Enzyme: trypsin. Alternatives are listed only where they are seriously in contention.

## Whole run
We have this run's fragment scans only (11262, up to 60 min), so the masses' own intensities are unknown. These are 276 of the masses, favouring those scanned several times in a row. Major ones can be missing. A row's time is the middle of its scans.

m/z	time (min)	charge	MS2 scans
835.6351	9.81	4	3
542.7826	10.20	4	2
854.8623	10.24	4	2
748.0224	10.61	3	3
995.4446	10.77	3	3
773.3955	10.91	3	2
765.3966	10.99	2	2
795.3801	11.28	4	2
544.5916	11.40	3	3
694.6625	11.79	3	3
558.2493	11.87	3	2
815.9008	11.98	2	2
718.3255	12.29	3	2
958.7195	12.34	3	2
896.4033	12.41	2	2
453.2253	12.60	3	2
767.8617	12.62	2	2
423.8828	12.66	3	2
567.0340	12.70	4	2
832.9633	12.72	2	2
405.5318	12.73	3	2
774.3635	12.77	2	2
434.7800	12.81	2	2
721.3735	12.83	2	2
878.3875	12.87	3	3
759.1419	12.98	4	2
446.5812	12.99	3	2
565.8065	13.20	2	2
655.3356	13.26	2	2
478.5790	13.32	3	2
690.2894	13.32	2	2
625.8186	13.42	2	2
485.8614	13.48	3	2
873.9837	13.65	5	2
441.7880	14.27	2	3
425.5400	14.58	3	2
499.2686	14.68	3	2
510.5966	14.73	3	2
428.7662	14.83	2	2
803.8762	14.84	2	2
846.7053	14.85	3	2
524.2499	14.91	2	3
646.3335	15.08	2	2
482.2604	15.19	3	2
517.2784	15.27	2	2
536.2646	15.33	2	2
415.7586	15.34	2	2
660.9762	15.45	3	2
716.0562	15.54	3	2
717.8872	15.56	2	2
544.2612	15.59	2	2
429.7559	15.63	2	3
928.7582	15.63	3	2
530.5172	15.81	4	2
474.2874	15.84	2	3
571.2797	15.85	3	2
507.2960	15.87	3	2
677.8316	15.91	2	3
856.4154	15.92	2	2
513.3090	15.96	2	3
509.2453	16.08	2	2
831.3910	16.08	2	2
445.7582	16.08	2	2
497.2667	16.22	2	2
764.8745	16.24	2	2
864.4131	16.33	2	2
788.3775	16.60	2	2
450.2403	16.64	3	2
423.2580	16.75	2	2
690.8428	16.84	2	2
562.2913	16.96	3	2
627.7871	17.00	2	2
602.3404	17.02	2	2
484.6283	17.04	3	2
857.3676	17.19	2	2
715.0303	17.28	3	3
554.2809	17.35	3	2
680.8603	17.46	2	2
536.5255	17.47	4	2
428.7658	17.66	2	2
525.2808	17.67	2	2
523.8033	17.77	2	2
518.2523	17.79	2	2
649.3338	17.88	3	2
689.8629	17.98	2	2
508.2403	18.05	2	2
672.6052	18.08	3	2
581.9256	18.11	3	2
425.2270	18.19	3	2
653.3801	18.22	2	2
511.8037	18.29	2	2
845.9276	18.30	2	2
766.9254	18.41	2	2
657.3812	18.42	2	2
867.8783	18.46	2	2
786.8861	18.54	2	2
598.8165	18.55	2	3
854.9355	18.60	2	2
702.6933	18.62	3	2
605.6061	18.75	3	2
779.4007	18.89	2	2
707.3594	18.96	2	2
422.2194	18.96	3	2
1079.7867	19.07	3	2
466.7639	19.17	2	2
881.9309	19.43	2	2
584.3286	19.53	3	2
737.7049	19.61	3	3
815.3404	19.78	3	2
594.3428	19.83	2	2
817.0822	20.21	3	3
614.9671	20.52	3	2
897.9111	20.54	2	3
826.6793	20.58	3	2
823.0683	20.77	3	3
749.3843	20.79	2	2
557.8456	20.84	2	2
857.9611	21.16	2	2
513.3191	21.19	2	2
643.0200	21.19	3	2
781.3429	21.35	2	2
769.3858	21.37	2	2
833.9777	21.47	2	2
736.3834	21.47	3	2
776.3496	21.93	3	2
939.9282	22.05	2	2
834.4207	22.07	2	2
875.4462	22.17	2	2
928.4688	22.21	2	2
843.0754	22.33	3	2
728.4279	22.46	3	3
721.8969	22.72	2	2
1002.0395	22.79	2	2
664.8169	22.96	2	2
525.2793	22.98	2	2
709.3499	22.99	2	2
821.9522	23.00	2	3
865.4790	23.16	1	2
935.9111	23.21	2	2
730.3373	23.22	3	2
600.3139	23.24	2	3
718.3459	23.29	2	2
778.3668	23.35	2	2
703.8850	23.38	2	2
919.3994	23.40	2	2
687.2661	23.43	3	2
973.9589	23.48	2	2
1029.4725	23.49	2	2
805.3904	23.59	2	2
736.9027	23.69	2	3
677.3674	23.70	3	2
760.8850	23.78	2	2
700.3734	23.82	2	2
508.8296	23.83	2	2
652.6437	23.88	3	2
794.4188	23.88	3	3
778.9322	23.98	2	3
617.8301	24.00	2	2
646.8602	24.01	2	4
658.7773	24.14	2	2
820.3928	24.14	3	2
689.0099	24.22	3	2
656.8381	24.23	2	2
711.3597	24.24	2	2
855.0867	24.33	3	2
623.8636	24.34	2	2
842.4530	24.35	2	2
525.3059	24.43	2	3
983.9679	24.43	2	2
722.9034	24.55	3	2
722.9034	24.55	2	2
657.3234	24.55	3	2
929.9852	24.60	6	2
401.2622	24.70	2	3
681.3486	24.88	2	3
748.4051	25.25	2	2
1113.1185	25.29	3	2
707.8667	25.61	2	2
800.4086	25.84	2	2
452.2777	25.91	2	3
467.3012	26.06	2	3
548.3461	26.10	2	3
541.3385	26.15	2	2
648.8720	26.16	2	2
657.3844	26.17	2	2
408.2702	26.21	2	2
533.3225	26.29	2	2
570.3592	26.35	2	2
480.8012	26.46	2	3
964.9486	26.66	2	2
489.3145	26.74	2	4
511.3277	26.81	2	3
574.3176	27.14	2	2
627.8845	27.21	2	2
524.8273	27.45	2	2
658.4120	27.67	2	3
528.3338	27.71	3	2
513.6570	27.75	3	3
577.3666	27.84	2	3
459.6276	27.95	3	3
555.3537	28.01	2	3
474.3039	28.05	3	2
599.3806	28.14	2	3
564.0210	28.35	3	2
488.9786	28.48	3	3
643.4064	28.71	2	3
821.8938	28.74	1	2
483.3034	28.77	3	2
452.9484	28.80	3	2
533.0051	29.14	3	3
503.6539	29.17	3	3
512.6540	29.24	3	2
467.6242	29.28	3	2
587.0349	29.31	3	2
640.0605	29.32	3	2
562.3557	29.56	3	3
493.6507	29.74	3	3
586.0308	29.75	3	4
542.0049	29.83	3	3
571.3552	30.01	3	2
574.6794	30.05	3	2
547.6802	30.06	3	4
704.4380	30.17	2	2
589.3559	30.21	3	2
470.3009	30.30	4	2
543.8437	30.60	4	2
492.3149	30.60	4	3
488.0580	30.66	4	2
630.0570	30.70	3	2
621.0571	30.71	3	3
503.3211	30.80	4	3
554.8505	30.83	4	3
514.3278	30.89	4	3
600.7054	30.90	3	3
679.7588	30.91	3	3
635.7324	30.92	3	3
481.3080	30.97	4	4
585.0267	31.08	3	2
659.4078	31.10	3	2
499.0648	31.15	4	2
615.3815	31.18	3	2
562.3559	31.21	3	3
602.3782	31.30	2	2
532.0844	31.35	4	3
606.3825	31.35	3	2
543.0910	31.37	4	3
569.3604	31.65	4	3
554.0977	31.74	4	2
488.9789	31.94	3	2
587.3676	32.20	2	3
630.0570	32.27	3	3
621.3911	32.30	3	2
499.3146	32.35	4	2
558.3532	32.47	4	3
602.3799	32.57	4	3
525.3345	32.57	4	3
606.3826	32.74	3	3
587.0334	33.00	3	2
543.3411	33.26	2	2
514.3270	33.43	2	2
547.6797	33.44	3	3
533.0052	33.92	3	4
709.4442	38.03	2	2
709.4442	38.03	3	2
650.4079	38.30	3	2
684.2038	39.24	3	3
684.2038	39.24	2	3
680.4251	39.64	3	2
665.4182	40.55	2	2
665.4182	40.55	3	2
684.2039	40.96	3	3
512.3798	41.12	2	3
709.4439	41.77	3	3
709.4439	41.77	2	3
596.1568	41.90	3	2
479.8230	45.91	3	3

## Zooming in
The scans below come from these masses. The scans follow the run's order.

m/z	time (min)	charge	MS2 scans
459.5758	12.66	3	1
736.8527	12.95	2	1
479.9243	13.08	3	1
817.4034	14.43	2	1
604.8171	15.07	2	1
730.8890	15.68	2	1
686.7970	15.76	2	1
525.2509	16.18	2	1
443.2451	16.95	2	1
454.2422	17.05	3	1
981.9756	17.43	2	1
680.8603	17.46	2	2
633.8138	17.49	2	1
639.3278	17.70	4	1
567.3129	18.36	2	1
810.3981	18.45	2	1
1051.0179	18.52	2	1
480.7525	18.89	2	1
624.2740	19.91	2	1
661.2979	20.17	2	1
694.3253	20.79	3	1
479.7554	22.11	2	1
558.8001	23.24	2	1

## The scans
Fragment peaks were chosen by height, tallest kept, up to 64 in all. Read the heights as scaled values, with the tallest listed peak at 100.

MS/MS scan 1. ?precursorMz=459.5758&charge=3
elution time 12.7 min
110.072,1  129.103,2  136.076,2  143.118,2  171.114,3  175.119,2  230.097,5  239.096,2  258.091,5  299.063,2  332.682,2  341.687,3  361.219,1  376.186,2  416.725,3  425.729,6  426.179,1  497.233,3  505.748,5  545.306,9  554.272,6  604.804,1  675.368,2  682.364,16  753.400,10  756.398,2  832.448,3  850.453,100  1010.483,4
Top candidate: VAVPC[Carbamidomethyl]PAHSPVSR
Est. probability: 0.99
Annotated peaks: 175.119 y1 +R | 361.219 y3 +VS | 545.306 y5 +SP | 682.364 y6 +H | 341.687 y6^2 | 753.400 y7 +A | 850.453 y8 +P | 425.729 y8^2 | 1010.483 y9 +C[Carbamidomethyl] | 505.748 y9^2 | 554.272 y10^2 +P | 171.114 b2 +VA | 332.682 y6-H2O^2 | 832.448 y8-H2O | 416.725 y8-H2O^2 | 497.233 y9-NH3^2 | 143.118 a2 | 230.097 int PC[Carbamidomethyl]-CO | 258.091 int PC[Carbamidomethyl] | 426.179 int PC[Carbamidomethyl]PA | 110.072 imm(H)

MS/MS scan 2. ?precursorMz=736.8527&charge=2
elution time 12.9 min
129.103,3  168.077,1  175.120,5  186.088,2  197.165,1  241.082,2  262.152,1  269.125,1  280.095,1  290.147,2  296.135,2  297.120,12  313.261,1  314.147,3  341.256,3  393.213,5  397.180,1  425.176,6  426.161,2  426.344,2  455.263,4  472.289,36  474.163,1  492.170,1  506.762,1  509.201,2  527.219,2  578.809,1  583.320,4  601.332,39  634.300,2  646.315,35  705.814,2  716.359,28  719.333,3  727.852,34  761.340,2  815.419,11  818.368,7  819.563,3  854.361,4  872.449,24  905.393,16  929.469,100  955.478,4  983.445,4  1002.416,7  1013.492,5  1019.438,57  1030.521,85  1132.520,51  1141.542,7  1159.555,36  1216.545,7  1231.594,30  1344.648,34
Top candidate: QGQETGGVDEPLSR
Est. probability: 0.99
Annotated peaks: 175.120 y1 +R | 262.152 y2 +S | 472.289 y4 +PL | 601.332 y5 +E | 716.359 y6 +D | 872.449 y8 +GV | 929.469 y9 +G | 1030.521 y10 +T | 1159.555 y11 +E | 1344.648 y13 +GQ | 186.088 b2 +QG | 314.147 b3 +Q | 455.263 y4-NH3 | 583.320 y5-H2O | 1013.492 y10-NH3 | 506.762 y10-H2O^2 | 1141.542 y11-H2O | 168.077 b2-H2O | 296.135 b3-H2O | 297.120 b3-NH3 | 425.176 b4-H2O | 426.161 b4-NH3 | 854.361 b9-H2O | 727.852 prec-H2O^2

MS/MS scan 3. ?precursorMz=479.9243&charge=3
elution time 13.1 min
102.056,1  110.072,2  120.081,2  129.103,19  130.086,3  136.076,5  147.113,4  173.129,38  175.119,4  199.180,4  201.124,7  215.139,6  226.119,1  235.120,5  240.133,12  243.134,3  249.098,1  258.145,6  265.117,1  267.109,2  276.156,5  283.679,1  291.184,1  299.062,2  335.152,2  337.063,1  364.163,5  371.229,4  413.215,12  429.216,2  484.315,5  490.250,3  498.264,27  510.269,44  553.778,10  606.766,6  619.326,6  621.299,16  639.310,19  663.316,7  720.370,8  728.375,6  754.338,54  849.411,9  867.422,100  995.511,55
Top candidate: SIIEKLDEPHEK
Est. probability: 0.99
Annotated peaks: 147.113 y1 +K | 276.156 y2 +E | 413.215 y3 +H | 510.269 y4 +P | 639.310 y5 +E | 754.338 y6 +D | 867.422 y7 +L | 995.511 y8 +K | 498.264 y8^2 | 619.326 y10^2 +IE | 201.124 b2 +SI | 129.103 y1-H2O | 130.086 y1-NH3 | 258.145 y2-H2O | 621.299 y5-H2O | 849.411 y7-H2O | 553.778 y9-H2O^2 | 173.129 a2 | 215.139 int IE-CO | 235.120 int PH | 243.134 int IE | 249.098 int HE-H2O | 267.109 int HE | 364.163 int EPH | 371.229 int IEK | 484.315 int IIEK | 102.056 imm(E) | 110.072 imm(H)

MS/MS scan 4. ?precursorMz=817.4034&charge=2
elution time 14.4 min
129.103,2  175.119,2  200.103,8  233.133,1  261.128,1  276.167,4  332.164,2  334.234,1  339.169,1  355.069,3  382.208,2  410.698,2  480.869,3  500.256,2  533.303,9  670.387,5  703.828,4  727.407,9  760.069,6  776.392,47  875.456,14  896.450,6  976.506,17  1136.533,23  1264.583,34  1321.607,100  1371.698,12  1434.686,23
Top candidate: AQIGGAC[Carbamidomethyl]TVGGEGISTR
Est. probability: 0.99
Annotated peaks: 175.119 y1 +R | 276.167 y2 +T | 533.303 y5 +GIS | 776.392 y8 +GGE | 875.456 y9 +V | 976.506 y10 +T | 1136.533 y11 +C[Carbamidomethyl] | 1264.583 y13 +GA | 1321.607 y14 +G | 1434.686 y15 +I | 200.103 b2 +AQ

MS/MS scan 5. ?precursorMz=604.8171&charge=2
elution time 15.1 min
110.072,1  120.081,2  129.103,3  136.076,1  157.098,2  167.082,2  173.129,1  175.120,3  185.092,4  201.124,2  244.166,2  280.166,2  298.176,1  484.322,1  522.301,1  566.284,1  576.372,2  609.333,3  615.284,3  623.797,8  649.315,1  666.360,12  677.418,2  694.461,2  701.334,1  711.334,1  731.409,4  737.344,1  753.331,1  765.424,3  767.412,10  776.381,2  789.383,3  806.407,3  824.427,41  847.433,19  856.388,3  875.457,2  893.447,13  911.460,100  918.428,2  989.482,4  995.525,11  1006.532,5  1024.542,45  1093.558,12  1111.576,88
Top candidate: PSLSGTGSYAIR
Est. probability: 0.99
Annotated peaks: 175.120 y1 +R | 522.301 y4 +YAI | 609.333 y5 +S | 666.360 y6 +G | 767.412 y7 +T | 824.427 y8 +G | 911.460 y9 +S | 1024.542 y10 +L | 1111.576 y11 +S | 185.092 b2 +PS | 298.176 b3 +L | 806.407 y8-H2O | 893.447 y9-H2O | 1006.532 y10-H2O | 1093.558 y11-H2O | 167.082 b2-H2O | 280.166 b3-H2O | 157.098 a2 | 173.129 int SL-CO | 201.124 int SL | 136.076 imm(Y)

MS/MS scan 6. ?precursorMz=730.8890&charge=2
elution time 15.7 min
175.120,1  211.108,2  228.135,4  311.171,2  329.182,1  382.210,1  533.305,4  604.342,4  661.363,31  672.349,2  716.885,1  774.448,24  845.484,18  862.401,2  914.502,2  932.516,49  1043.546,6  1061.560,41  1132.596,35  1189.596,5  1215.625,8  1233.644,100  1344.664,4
Top candidate: VQTAESALGASSALR
Est. probability: 0.99
Annotated peaks: 175.120 y1 +R | 533.305 y5 | 604.342 y6 +A | 661.363 y7 +G | 774.448 y8 +L | 845.484 y9 +A | 932.516 y10 +S | 1061.560 y11 +E | 1132.596 y12 +A | 1233.644 y13 +T | 228.135 b2 +VQ | 329.182 b3 +T | 914.502 y10-H2O | 1043.546 y11-H2O | 1215.625 y13-H2O | 672.349 y14-H2O^2 | 211.108 b2-NH3 | 311.171 b3-H2O | 382.210 b4-H2O

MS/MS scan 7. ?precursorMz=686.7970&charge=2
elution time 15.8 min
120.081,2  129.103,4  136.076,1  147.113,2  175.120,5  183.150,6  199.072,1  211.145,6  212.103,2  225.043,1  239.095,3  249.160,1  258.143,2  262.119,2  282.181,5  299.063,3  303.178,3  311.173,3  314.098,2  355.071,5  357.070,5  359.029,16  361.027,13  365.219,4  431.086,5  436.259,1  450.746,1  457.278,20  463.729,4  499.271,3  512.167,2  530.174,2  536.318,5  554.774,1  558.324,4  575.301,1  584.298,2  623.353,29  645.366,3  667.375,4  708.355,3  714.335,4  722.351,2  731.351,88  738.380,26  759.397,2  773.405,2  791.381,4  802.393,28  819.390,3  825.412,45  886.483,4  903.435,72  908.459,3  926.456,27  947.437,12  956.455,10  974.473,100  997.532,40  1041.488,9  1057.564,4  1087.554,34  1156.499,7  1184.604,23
Top candidate: ESDDTSDSTFLR
Est. probability: 0.99
Annotated peaks: 175.120 y1 +R | 536.318 y4 +TFL | 623.353 y5 +S | 738.380 y6 +D | 825.412 y7 +S | 926.456 y8 +T | 463.729 y8^2 | 1041.488 y9 +D | 908.459 y8-H2O | 199.072 b2-H2O | 314.098 b3-H2O | 530.174 b5-H2O | 120.081 imm(F)
Further peaks fit a co-eluting peptide: SVPLATAPMAEQR (2+, m/z 685.86): 303.178 y2 | 731.351 y6 | 802.393 y7 | 903.435 y8 | 974.473 y9 | 1087.554 y10 | 1184.604 y11

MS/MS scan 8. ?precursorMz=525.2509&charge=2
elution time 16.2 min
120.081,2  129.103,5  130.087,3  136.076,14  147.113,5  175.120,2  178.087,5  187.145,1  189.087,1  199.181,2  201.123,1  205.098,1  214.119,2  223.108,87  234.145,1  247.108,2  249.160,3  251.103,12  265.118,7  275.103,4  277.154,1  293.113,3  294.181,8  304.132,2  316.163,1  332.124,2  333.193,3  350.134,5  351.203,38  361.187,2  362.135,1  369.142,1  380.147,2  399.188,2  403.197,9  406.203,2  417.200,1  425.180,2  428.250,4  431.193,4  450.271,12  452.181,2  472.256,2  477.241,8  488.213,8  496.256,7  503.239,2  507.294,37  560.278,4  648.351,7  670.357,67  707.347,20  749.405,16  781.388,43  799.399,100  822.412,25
Top candidate: SYEYGVGFK
Est. probability: 0.99
Annotated peaks: 147.113 y1 +K | 294.181 y2 +F | 351.203 y3 +G | 450.271 y4 +V | 507.294 y5 +G | 670.357 y6 +Y | 799.399 y7 +E | 251.103 b2 +SY | 380.147 b3 +E | 129.103 y1-H2O | 130.087 y1-NH3 | 277.154 y2-NH3 | 333.193 y3-H2O | 781.388 y7-H2O | 362.135 b3-H2O | 223.108 a2 | 205.098 int GF | 214.119 int GVG | 265.118 int YE-CO | 275.103 int YE-H2O | 293.113 int YE | 332.124 int EYG-H2O | 350.134 int EYG | 361.187 int GVGF | 120.081 imm(F) | 136.076 imm(Y)

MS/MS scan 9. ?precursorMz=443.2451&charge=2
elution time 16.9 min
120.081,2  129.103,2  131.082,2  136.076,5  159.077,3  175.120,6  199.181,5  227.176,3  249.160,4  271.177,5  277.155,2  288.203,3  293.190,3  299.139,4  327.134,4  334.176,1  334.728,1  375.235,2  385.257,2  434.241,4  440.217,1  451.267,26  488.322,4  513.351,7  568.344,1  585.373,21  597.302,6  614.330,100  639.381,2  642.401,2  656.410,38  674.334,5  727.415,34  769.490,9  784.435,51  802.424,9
Top candidate: TGLYYLR
Est. probability: 0.99
Annotated peaks: 175.120 y1 +R | 288.203 y2 +L | 451.267 y3 +Y | 614.330 y4 +Y | 727.415 y5 +L | 784.435 y6 +G | 159.077 b2 +TG | 271.177 y2-NH3 | 597.302 y4-NH3 | 131.082 a2 | 434.241 prec-H2O^2 | 249.160 int LY-CO | 277.155 int LY | 299.139 int YY-CO | 327.134 int YY | 334.176 int GLY | 440.217 int LYY | 136.076 imm(Y)
Further peaks fit a co-eluting peptide: IIAPLVTR (2+, m/z 441.79): 227.176 b2 | 375.235 y3 | 488.322 y4 | 585.373 y5 | 656.410 y6 | 769.490 y7

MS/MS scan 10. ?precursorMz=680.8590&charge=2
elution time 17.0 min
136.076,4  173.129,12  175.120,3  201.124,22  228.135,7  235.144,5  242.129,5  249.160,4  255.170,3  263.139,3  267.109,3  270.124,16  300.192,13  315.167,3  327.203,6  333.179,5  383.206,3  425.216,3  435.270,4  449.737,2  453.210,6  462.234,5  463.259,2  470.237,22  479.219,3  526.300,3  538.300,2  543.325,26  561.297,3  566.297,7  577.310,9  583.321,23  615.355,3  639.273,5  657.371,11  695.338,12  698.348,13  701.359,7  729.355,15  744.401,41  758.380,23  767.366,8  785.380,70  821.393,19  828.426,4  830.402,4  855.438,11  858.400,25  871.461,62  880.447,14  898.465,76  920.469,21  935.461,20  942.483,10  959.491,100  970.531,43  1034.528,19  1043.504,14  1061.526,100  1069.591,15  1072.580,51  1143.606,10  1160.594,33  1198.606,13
Top candidate: SLVYLSDLHEGK
Est. probability: 0.99
Annotated peaks: 333.179 y3 +EGK | 470.237 y4 +H | 583.321 y5 +L | 698.348 y6 +D | 785.380 y7 +S | 898.465 y8 +L | 449.737 y8^2 | 1061.526 y9 +Y | 1160.594 y10 +V | 201.124 b2 +SL | 300.192 b3 +V | 463.259 b4 +Y | 315.167 y3-H2O | 453.210 y4-NH3 | 566.297 y5-NH3 | 767.366 y7-H2O | 880.447 y8-H2O | 173.129 a2 | 235.144 int VY-CO | 263.139 int VY | 267.109 int HE | 136.076 imm(Y)

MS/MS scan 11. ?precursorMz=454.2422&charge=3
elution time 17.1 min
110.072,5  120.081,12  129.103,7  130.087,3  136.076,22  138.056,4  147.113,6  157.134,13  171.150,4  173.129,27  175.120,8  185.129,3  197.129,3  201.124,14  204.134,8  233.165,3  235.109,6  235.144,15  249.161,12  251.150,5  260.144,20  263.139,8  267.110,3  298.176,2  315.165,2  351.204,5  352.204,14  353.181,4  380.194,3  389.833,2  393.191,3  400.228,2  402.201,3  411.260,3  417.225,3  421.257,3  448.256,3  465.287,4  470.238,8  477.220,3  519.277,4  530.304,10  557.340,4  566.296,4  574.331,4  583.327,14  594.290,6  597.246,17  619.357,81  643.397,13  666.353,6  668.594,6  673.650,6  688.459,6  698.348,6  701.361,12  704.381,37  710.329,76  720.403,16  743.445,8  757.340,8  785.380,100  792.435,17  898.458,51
Same neutral mass as scan 10, at another charge and at about the same time. The peaks in common include scan 10's b2, y4, y5, y6, y7 and y8.
Top candidate: SLVYLSDLHEGK
Est. probability: 0.99
Annotated peaks: 147.113 y1 +K | 204.134 y2 +G | 470.238 y4 +HE | 583.327 y5 +L | 698.348 y6 +D | 785.380 y7 +S | 393.191 y7^2 | 898.458 y8 +L | 201.124 b2 +SL | 129.103 y1-H2O | 130.087 y1-NH3 | 315.165 y3-H2O | 566.296 y5-NH3 | 173.129 a2 | 380.194 int LHE | 110.072 imm(H) | 136.076 imm(Y)

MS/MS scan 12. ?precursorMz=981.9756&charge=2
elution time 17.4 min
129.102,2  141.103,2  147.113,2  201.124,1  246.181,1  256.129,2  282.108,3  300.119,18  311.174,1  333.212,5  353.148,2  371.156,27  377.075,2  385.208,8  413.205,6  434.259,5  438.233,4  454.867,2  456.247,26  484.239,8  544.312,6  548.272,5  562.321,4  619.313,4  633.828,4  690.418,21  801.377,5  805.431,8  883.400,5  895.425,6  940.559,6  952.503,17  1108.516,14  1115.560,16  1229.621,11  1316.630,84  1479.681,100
Top candidate: APSDIYSNYFDKQTSVK
Est. probability: 0.99
Annotated peaks: 147.113 y1 +K | 246.181 y2 +V | 333.212 y3 +S | 434.259 y4 +T | 562.321 y5 +Q | 690.418 y6 +K | 805.431 y7 +D | 952.503 y8 +F | 1115.560 y9 +Y | 1229.621 y10 +N | 1316.630 y11 +S | 256.129 b3 +APS | 371.156 b4 +D | 484.239 b5 +I | 129.102 y1-H2O | 544.312 y5-H2O | 353.148 b4-H2O | 141.103 a2 | 456.247 a5 | 282.108 int PSD-H2O | 300.119 int PSD | 413.205 int PSDI

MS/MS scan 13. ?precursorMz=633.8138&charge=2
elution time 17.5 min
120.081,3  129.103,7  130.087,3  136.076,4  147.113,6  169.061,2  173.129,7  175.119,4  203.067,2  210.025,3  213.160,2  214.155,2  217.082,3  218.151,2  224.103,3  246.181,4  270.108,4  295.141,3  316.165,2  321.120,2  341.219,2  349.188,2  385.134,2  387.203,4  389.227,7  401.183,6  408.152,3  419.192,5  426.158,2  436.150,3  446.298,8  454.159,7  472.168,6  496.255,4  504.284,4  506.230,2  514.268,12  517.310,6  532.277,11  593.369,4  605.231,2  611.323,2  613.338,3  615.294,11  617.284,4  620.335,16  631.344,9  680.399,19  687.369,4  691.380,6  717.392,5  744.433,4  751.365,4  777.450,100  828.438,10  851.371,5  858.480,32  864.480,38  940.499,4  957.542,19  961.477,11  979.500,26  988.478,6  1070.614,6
Top candidate: EGTDSPSFSLVK
Est. probability: 0.99
Annotated peaks: 147.113 y1 +K | 246.181 y2 +V | 446.298 y4 +SL | 593.369 y5 +F | 680.399 y6 +S | 777.450 y7 +P | 389.227 y7^2 | 864.480 y8 +S | 979.500 y9 +D | 129.103 y1-H2O | 130.087 y1-NH3 | 532.277 y10-NH3^2 | 169.061 b2-H2O | 270.108 b3-H2O | 385.134 b4-H2O | 472.168 b5-H2O | 203.067 int DS | 213.160 int LV | 217.082 int TD | 419.192 int SPSF | 631.344 int PSFSLV | 120.081 imm(F)

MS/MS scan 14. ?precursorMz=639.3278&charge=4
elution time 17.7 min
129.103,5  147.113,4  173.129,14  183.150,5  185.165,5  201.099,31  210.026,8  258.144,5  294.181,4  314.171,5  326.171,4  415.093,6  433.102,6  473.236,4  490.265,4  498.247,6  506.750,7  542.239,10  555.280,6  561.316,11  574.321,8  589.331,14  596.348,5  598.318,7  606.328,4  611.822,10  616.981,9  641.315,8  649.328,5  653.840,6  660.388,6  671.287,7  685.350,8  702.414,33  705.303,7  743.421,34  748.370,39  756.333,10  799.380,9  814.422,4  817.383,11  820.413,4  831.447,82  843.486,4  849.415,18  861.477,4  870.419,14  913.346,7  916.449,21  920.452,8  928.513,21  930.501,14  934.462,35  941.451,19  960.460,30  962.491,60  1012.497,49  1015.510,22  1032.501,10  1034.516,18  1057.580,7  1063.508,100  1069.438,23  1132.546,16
Top candidate: NLKEKC[Carbamidomethyl]FVTQLAC[Carbamidomethyl]FLANQQNK
Est. probability: 0.25
Annotated peaks: 147.113 y1 +K | 962.491 y8 | 920.452 b7 | 870.419 b14^2 | 473.236 y8-NH3^2

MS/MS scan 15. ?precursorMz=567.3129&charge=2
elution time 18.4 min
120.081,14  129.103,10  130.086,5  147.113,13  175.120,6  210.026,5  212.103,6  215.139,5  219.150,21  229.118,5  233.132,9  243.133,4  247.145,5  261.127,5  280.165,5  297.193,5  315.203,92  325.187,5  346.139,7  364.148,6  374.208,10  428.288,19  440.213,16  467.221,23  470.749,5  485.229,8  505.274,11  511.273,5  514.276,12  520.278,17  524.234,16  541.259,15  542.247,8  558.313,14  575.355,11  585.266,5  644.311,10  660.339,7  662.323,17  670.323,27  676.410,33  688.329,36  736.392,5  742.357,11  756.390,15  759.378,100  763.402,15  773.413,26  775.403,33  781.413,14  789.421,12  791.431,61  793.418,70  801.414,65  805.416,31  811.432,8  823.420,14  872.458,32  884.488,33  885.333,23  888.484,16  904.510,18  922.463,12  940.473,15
Top candidate: QTLDTFLPAK
Est. probability: 0.99
Annotated peaks: 147.113 y1 +K | 315.203 y3 +PA | 428.288 y4 +L | 575.355 y5 +F | 676.410 y6 +T | 791.431 y7 +D | 904.510 y8 +L | 129.103 y1-H2O | 130.086 y1-NH3 | 297.193 y3-H2O | 773.413 y7-H2O | 212.103 b2-H2O | 325.187 b3-H2O | 440.213 b4-H2O | 541.259 b5-H2O | 542.247 b5-NH3 | 688.329 b6-H2O | 801.414 b7-H2O | 558.313 prec-H2O^2 | 346.139 int DTF-H2O | 364.148 int DTF | 120.081 imm(F)

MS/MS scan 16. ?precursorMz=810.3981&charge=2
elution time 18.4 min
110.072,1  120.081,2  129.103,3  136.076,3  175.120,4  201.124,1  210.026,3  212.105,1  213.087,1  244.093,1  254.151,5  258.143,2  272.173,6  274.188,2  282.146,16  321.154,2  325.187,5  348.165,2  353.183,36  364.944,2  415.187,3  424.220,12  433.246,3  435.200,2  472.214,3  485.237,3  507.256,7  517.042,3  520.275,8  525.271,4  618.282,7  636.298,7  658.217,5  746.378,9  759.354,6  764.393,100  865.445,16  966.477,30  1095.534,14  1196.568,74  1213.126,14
Top candidate: [Gln->pyro-Glu]-QAVAATETTPFSSAQK
Est. probability: 0.99
Annotated peaks: 433.246 y4 | 520.275 y5 +S | 764.393 y7 +PF | 865.445 y8 +T | 1095.534 y10 +ET | 282.146 b3 +[Gln->pyro-Glu]-QAV | 353.183 b4 +A | 424.220 b5 +A | 525.271 b6 +T | 129.103 y1-H2O | 258.143 y2-NH3 | 746.378 y7-H2O | 507.256 b6-H2O | 636.298 b7-H2O | 254.151 a3 | 325.187 a4 | 120.081 imm(F)

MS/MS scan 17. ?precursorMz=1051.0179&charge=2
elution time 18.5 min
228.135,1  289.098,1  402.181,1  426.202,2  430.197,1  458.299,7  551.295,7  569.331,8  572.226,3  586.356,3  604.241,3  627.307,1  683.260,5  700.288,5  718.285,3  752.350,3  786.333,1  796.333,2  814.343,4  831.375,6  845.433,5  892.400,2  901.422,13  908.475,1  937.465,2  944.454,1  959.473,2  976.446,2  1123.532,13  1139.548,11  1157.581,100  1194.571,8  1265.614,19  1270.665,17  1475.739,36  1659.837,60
Top candidate: NLDSC[Carbamidomethyl]QLLPTNSGDQPTLK
Est. probability: 0.99
Annotated peaks: 458.299 y4 | 586.356 y5 +Q | 845.433 y8 +SGD | 959.473 y9 +N | 1157.581 y11 +PT | 1270.665 y12 +L | 937.465 y17^2 | 228.135 b2 +NL | 430.197 b4 +DS | 718.285 b6 +C[Carbamidomethyl]Q | 831.375 b7 +L | 944.454 b8 +L | 569.331 y5-NH3 | 814.343 b7-NH3 | 289.098 int C[Carbamidomethyl]Q | 402.181 int C[Carbamidomethyl]QL

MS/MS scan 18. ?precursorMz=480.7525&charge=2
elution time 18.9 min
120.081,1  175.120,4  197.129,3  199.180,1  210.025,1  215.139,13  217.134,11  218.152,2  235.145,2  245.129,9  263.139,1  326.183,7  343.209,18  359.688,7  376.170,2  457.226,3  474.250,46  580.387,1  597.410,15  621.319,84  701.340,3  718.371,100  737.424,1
Top candidate: EIPFMPAR
Est. probability: 0.99
Annotated peaks: 175.120 y1 +R | 343.209 y3 +PA | 474.250 y4 +M | 621.319 y5 +F | 718.371 y6 +P | 359.688 y6^2 | 326.183 y3-NH3 | 457.226 y4-NH3 | 701.340 y6-NH3 | 215.139 a2 | 217.134 int PF-CO | 245.129 int PF | 376.170 int PFM | 120.081 imm(F)

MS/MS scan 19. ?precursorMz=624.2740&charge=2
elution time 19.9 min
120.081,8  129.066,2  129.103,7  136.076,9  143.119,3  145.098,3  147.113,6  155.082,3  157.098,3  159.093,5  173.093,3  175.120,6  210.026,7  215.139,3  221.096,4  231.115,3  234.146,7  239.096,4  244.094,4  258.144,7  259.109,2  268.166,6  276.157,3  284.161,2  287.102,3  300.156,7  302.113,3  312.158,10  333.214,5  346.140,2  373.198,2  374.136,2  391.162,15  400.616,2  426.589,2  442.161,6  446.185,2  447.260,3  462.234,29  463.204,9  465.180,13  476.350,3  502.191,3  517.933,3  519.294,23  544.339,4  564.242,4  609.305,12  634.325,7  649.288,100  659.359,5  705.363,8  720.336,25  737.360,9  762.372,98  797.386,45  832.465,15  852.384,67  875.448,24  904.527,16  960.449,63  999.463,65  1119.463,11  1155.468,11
Top candidate: M[Oxidation]TFDQFWEK
Est. probability: 0.99
Annotated peaks: 147.113 y1 +K | 276.157 y2 +E | 462.234 y3 +W | 609.305 y4 +F | 737.360 y5 +Q | 852.384 y6 +D | 999.463 y7 +F | 129.103 y1-H2O | 258.144 y2-H2O | 720.336 y5-NH3 | 221.096 a2 | 391.162 int FDQ | 120.081 imm(F) | 159.093 imm(W)
Further peaks fit a co-eluting peptide: ATLYYDWVSK (2+, m/z 623.31): 173.093 b2 | 234.146 y2 | 333.214 y3 | 519.294 y4 | 634.325 y5 | 797.386 y6 | 960.449 y7

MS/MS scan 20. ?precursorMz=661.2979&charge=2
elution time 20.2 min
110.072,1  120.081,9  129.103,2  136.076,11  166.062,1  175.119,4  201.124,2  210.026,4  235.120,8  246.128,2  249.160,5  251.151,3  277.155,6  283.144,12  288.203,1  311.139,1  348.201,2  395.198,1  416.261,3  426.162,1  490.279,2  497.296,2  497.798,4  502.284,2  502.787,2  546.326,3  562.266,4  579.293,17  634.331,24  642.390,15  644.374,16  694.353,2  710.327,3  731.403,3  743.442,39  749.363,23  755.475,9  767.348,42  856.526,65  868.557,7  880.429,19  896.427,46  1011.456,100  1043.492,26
Top candidate: FYDFDSQMIR
Est. probability: 0.99
Annotated peaks: 175.119 y1 +R | 288.203 y2 +I | 634.331 y5 +SQM | 749.363 y6 +D | 896.427 y7 +F | 1011.456 y8 +D | 311.139 b2 +FY | 426.162 b3 +D | 283.144 a2 | 120.081 imm(F) | 136.076 imm(Y)

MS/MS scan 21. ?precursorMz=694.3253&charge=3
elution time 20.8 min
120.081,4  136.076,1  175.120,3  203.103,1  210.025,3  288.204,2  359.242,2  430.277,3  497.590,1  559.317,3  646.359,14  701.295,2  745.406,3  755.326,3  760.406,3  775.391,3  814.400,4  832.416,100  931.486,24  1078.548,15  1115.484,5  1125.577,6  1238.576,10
Top candidate: TEAGVENAAC[Carbamidomethyl]FVGESEAALR
Est. probability: 0.99
Annotated peaks: 175.120 y1 +R | 288.204 y2 +L | 359.242 y3 +A | 430.277 y4 +A | 559.317 y5 +E | 646.359 y6 +S | 775.391 y7 +E | 832.416 y8 +G | 931.486 y9 +V | 1078.548 y10 +F | 1238.576 y11 +C[Carbamidomethyl] | 814.400 y8-H2O | 755.326 b8-NH3 | 203.103 a2 | 120.081 imm(F)

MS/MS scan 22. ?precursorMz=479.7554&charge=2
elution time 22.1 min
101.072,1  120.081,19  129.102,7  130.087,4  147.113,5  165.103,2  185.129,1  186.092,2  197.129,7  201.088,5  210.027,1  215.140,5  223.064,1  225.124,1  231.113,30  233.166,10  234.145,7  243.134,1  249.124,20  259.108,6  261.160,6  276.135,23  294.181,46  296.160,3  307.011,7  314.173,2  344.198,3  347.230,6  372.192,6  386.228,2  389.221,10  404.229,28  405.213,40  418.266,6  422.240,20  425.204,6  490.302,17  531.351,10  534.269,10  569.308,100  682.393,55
Top candidate: EFLFQFK
Est. probability: 0.99
Annotated peaks: 147.113 y1 +K | 294.181 y2 +F | 422.240 y3 +Q | 569.308 y4 +F | 682.393 y5 +L | 129.102 y1-H2O | 130.087 y1-NH3 | 404.229 y3-H2O | 405.213 y3-NH3 | 259.108 b2-H2O | 372.192 b3-H2O | 249.124 a2 | 233.166 int FL-CO | 261.160 int FL | 276.135 int FQ | 389.221 int LFQ | 101.072 imm(Q) | 120.081 imm(F)

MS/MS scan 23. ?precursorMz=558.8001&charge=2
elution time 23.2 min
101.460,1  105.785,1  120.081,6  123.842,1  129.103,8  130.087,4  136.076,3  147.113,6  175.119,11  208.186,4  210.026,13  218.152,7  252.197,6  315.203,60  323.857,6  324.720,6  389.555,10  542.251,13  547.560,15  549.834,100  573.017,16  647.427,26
Top candidate: [Gln->pyro-Glu]-QTLDTFLPAK
Est. probability: 0.90
Annotated peaks: 147.113 y1 +K | 218.152 y2 +A | 315.203 y3 +P | 542.251 b5 | 129.103 y1-H2O | 130.087 y1-NH3 | 120.081 imm(F)

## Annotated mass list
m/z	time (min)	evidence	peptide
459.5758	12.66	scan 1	VAVPC[Carbamidomethyl]PAHSPVSR
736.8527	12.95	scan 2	QGQETGGVDEPLSR
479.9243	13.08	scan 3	SIIEKLDEPHEK
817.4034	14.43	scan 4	AQIGGAC[Carbamidomethyl]TVGGEGISTR
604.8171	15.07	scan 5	PSLSGTGSYAIR
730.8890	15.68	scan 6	VQTAESALGASSALR
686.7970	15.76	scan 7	ESDDTSDSTFLR
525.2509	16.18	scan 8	SYEYGVGFK
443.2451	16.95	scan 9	TGLYYLR
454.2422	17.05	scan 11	SLVYLSDLHEGK
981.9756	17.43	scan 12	APSDIYSNYFDKQTSVK
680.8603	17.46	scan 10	SLVYLSDLHEGK
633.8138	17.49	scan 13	EGTDSPSFSLVK
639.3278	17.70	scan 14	NLKEKC[Carbamidomethyl]FVTQLAC[Carbamidomethyl]FLANQQNK (only a guess)
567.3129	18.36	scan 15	QTLDTFLPAK
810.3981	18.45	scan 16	[Gln->pyro-Glu]-QAVAATETTPFSSAQK
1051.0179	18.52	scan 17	NLDSC[Carbamidomethyl]QLLPTNSGDQPTLK
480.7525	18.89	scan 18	EIPFMPAR
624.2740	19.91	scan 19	M[Oxidation]TFDQFWEK
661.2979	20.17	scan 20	FYDFDSQMIR
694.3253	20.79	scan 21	TEAGVENAAC[Carbamidomethyl]FVGESEAALR
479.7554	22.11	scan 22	EFLFQFK
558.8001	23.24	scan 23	[Gln->pyro-Glu]-QTLDTFLPAK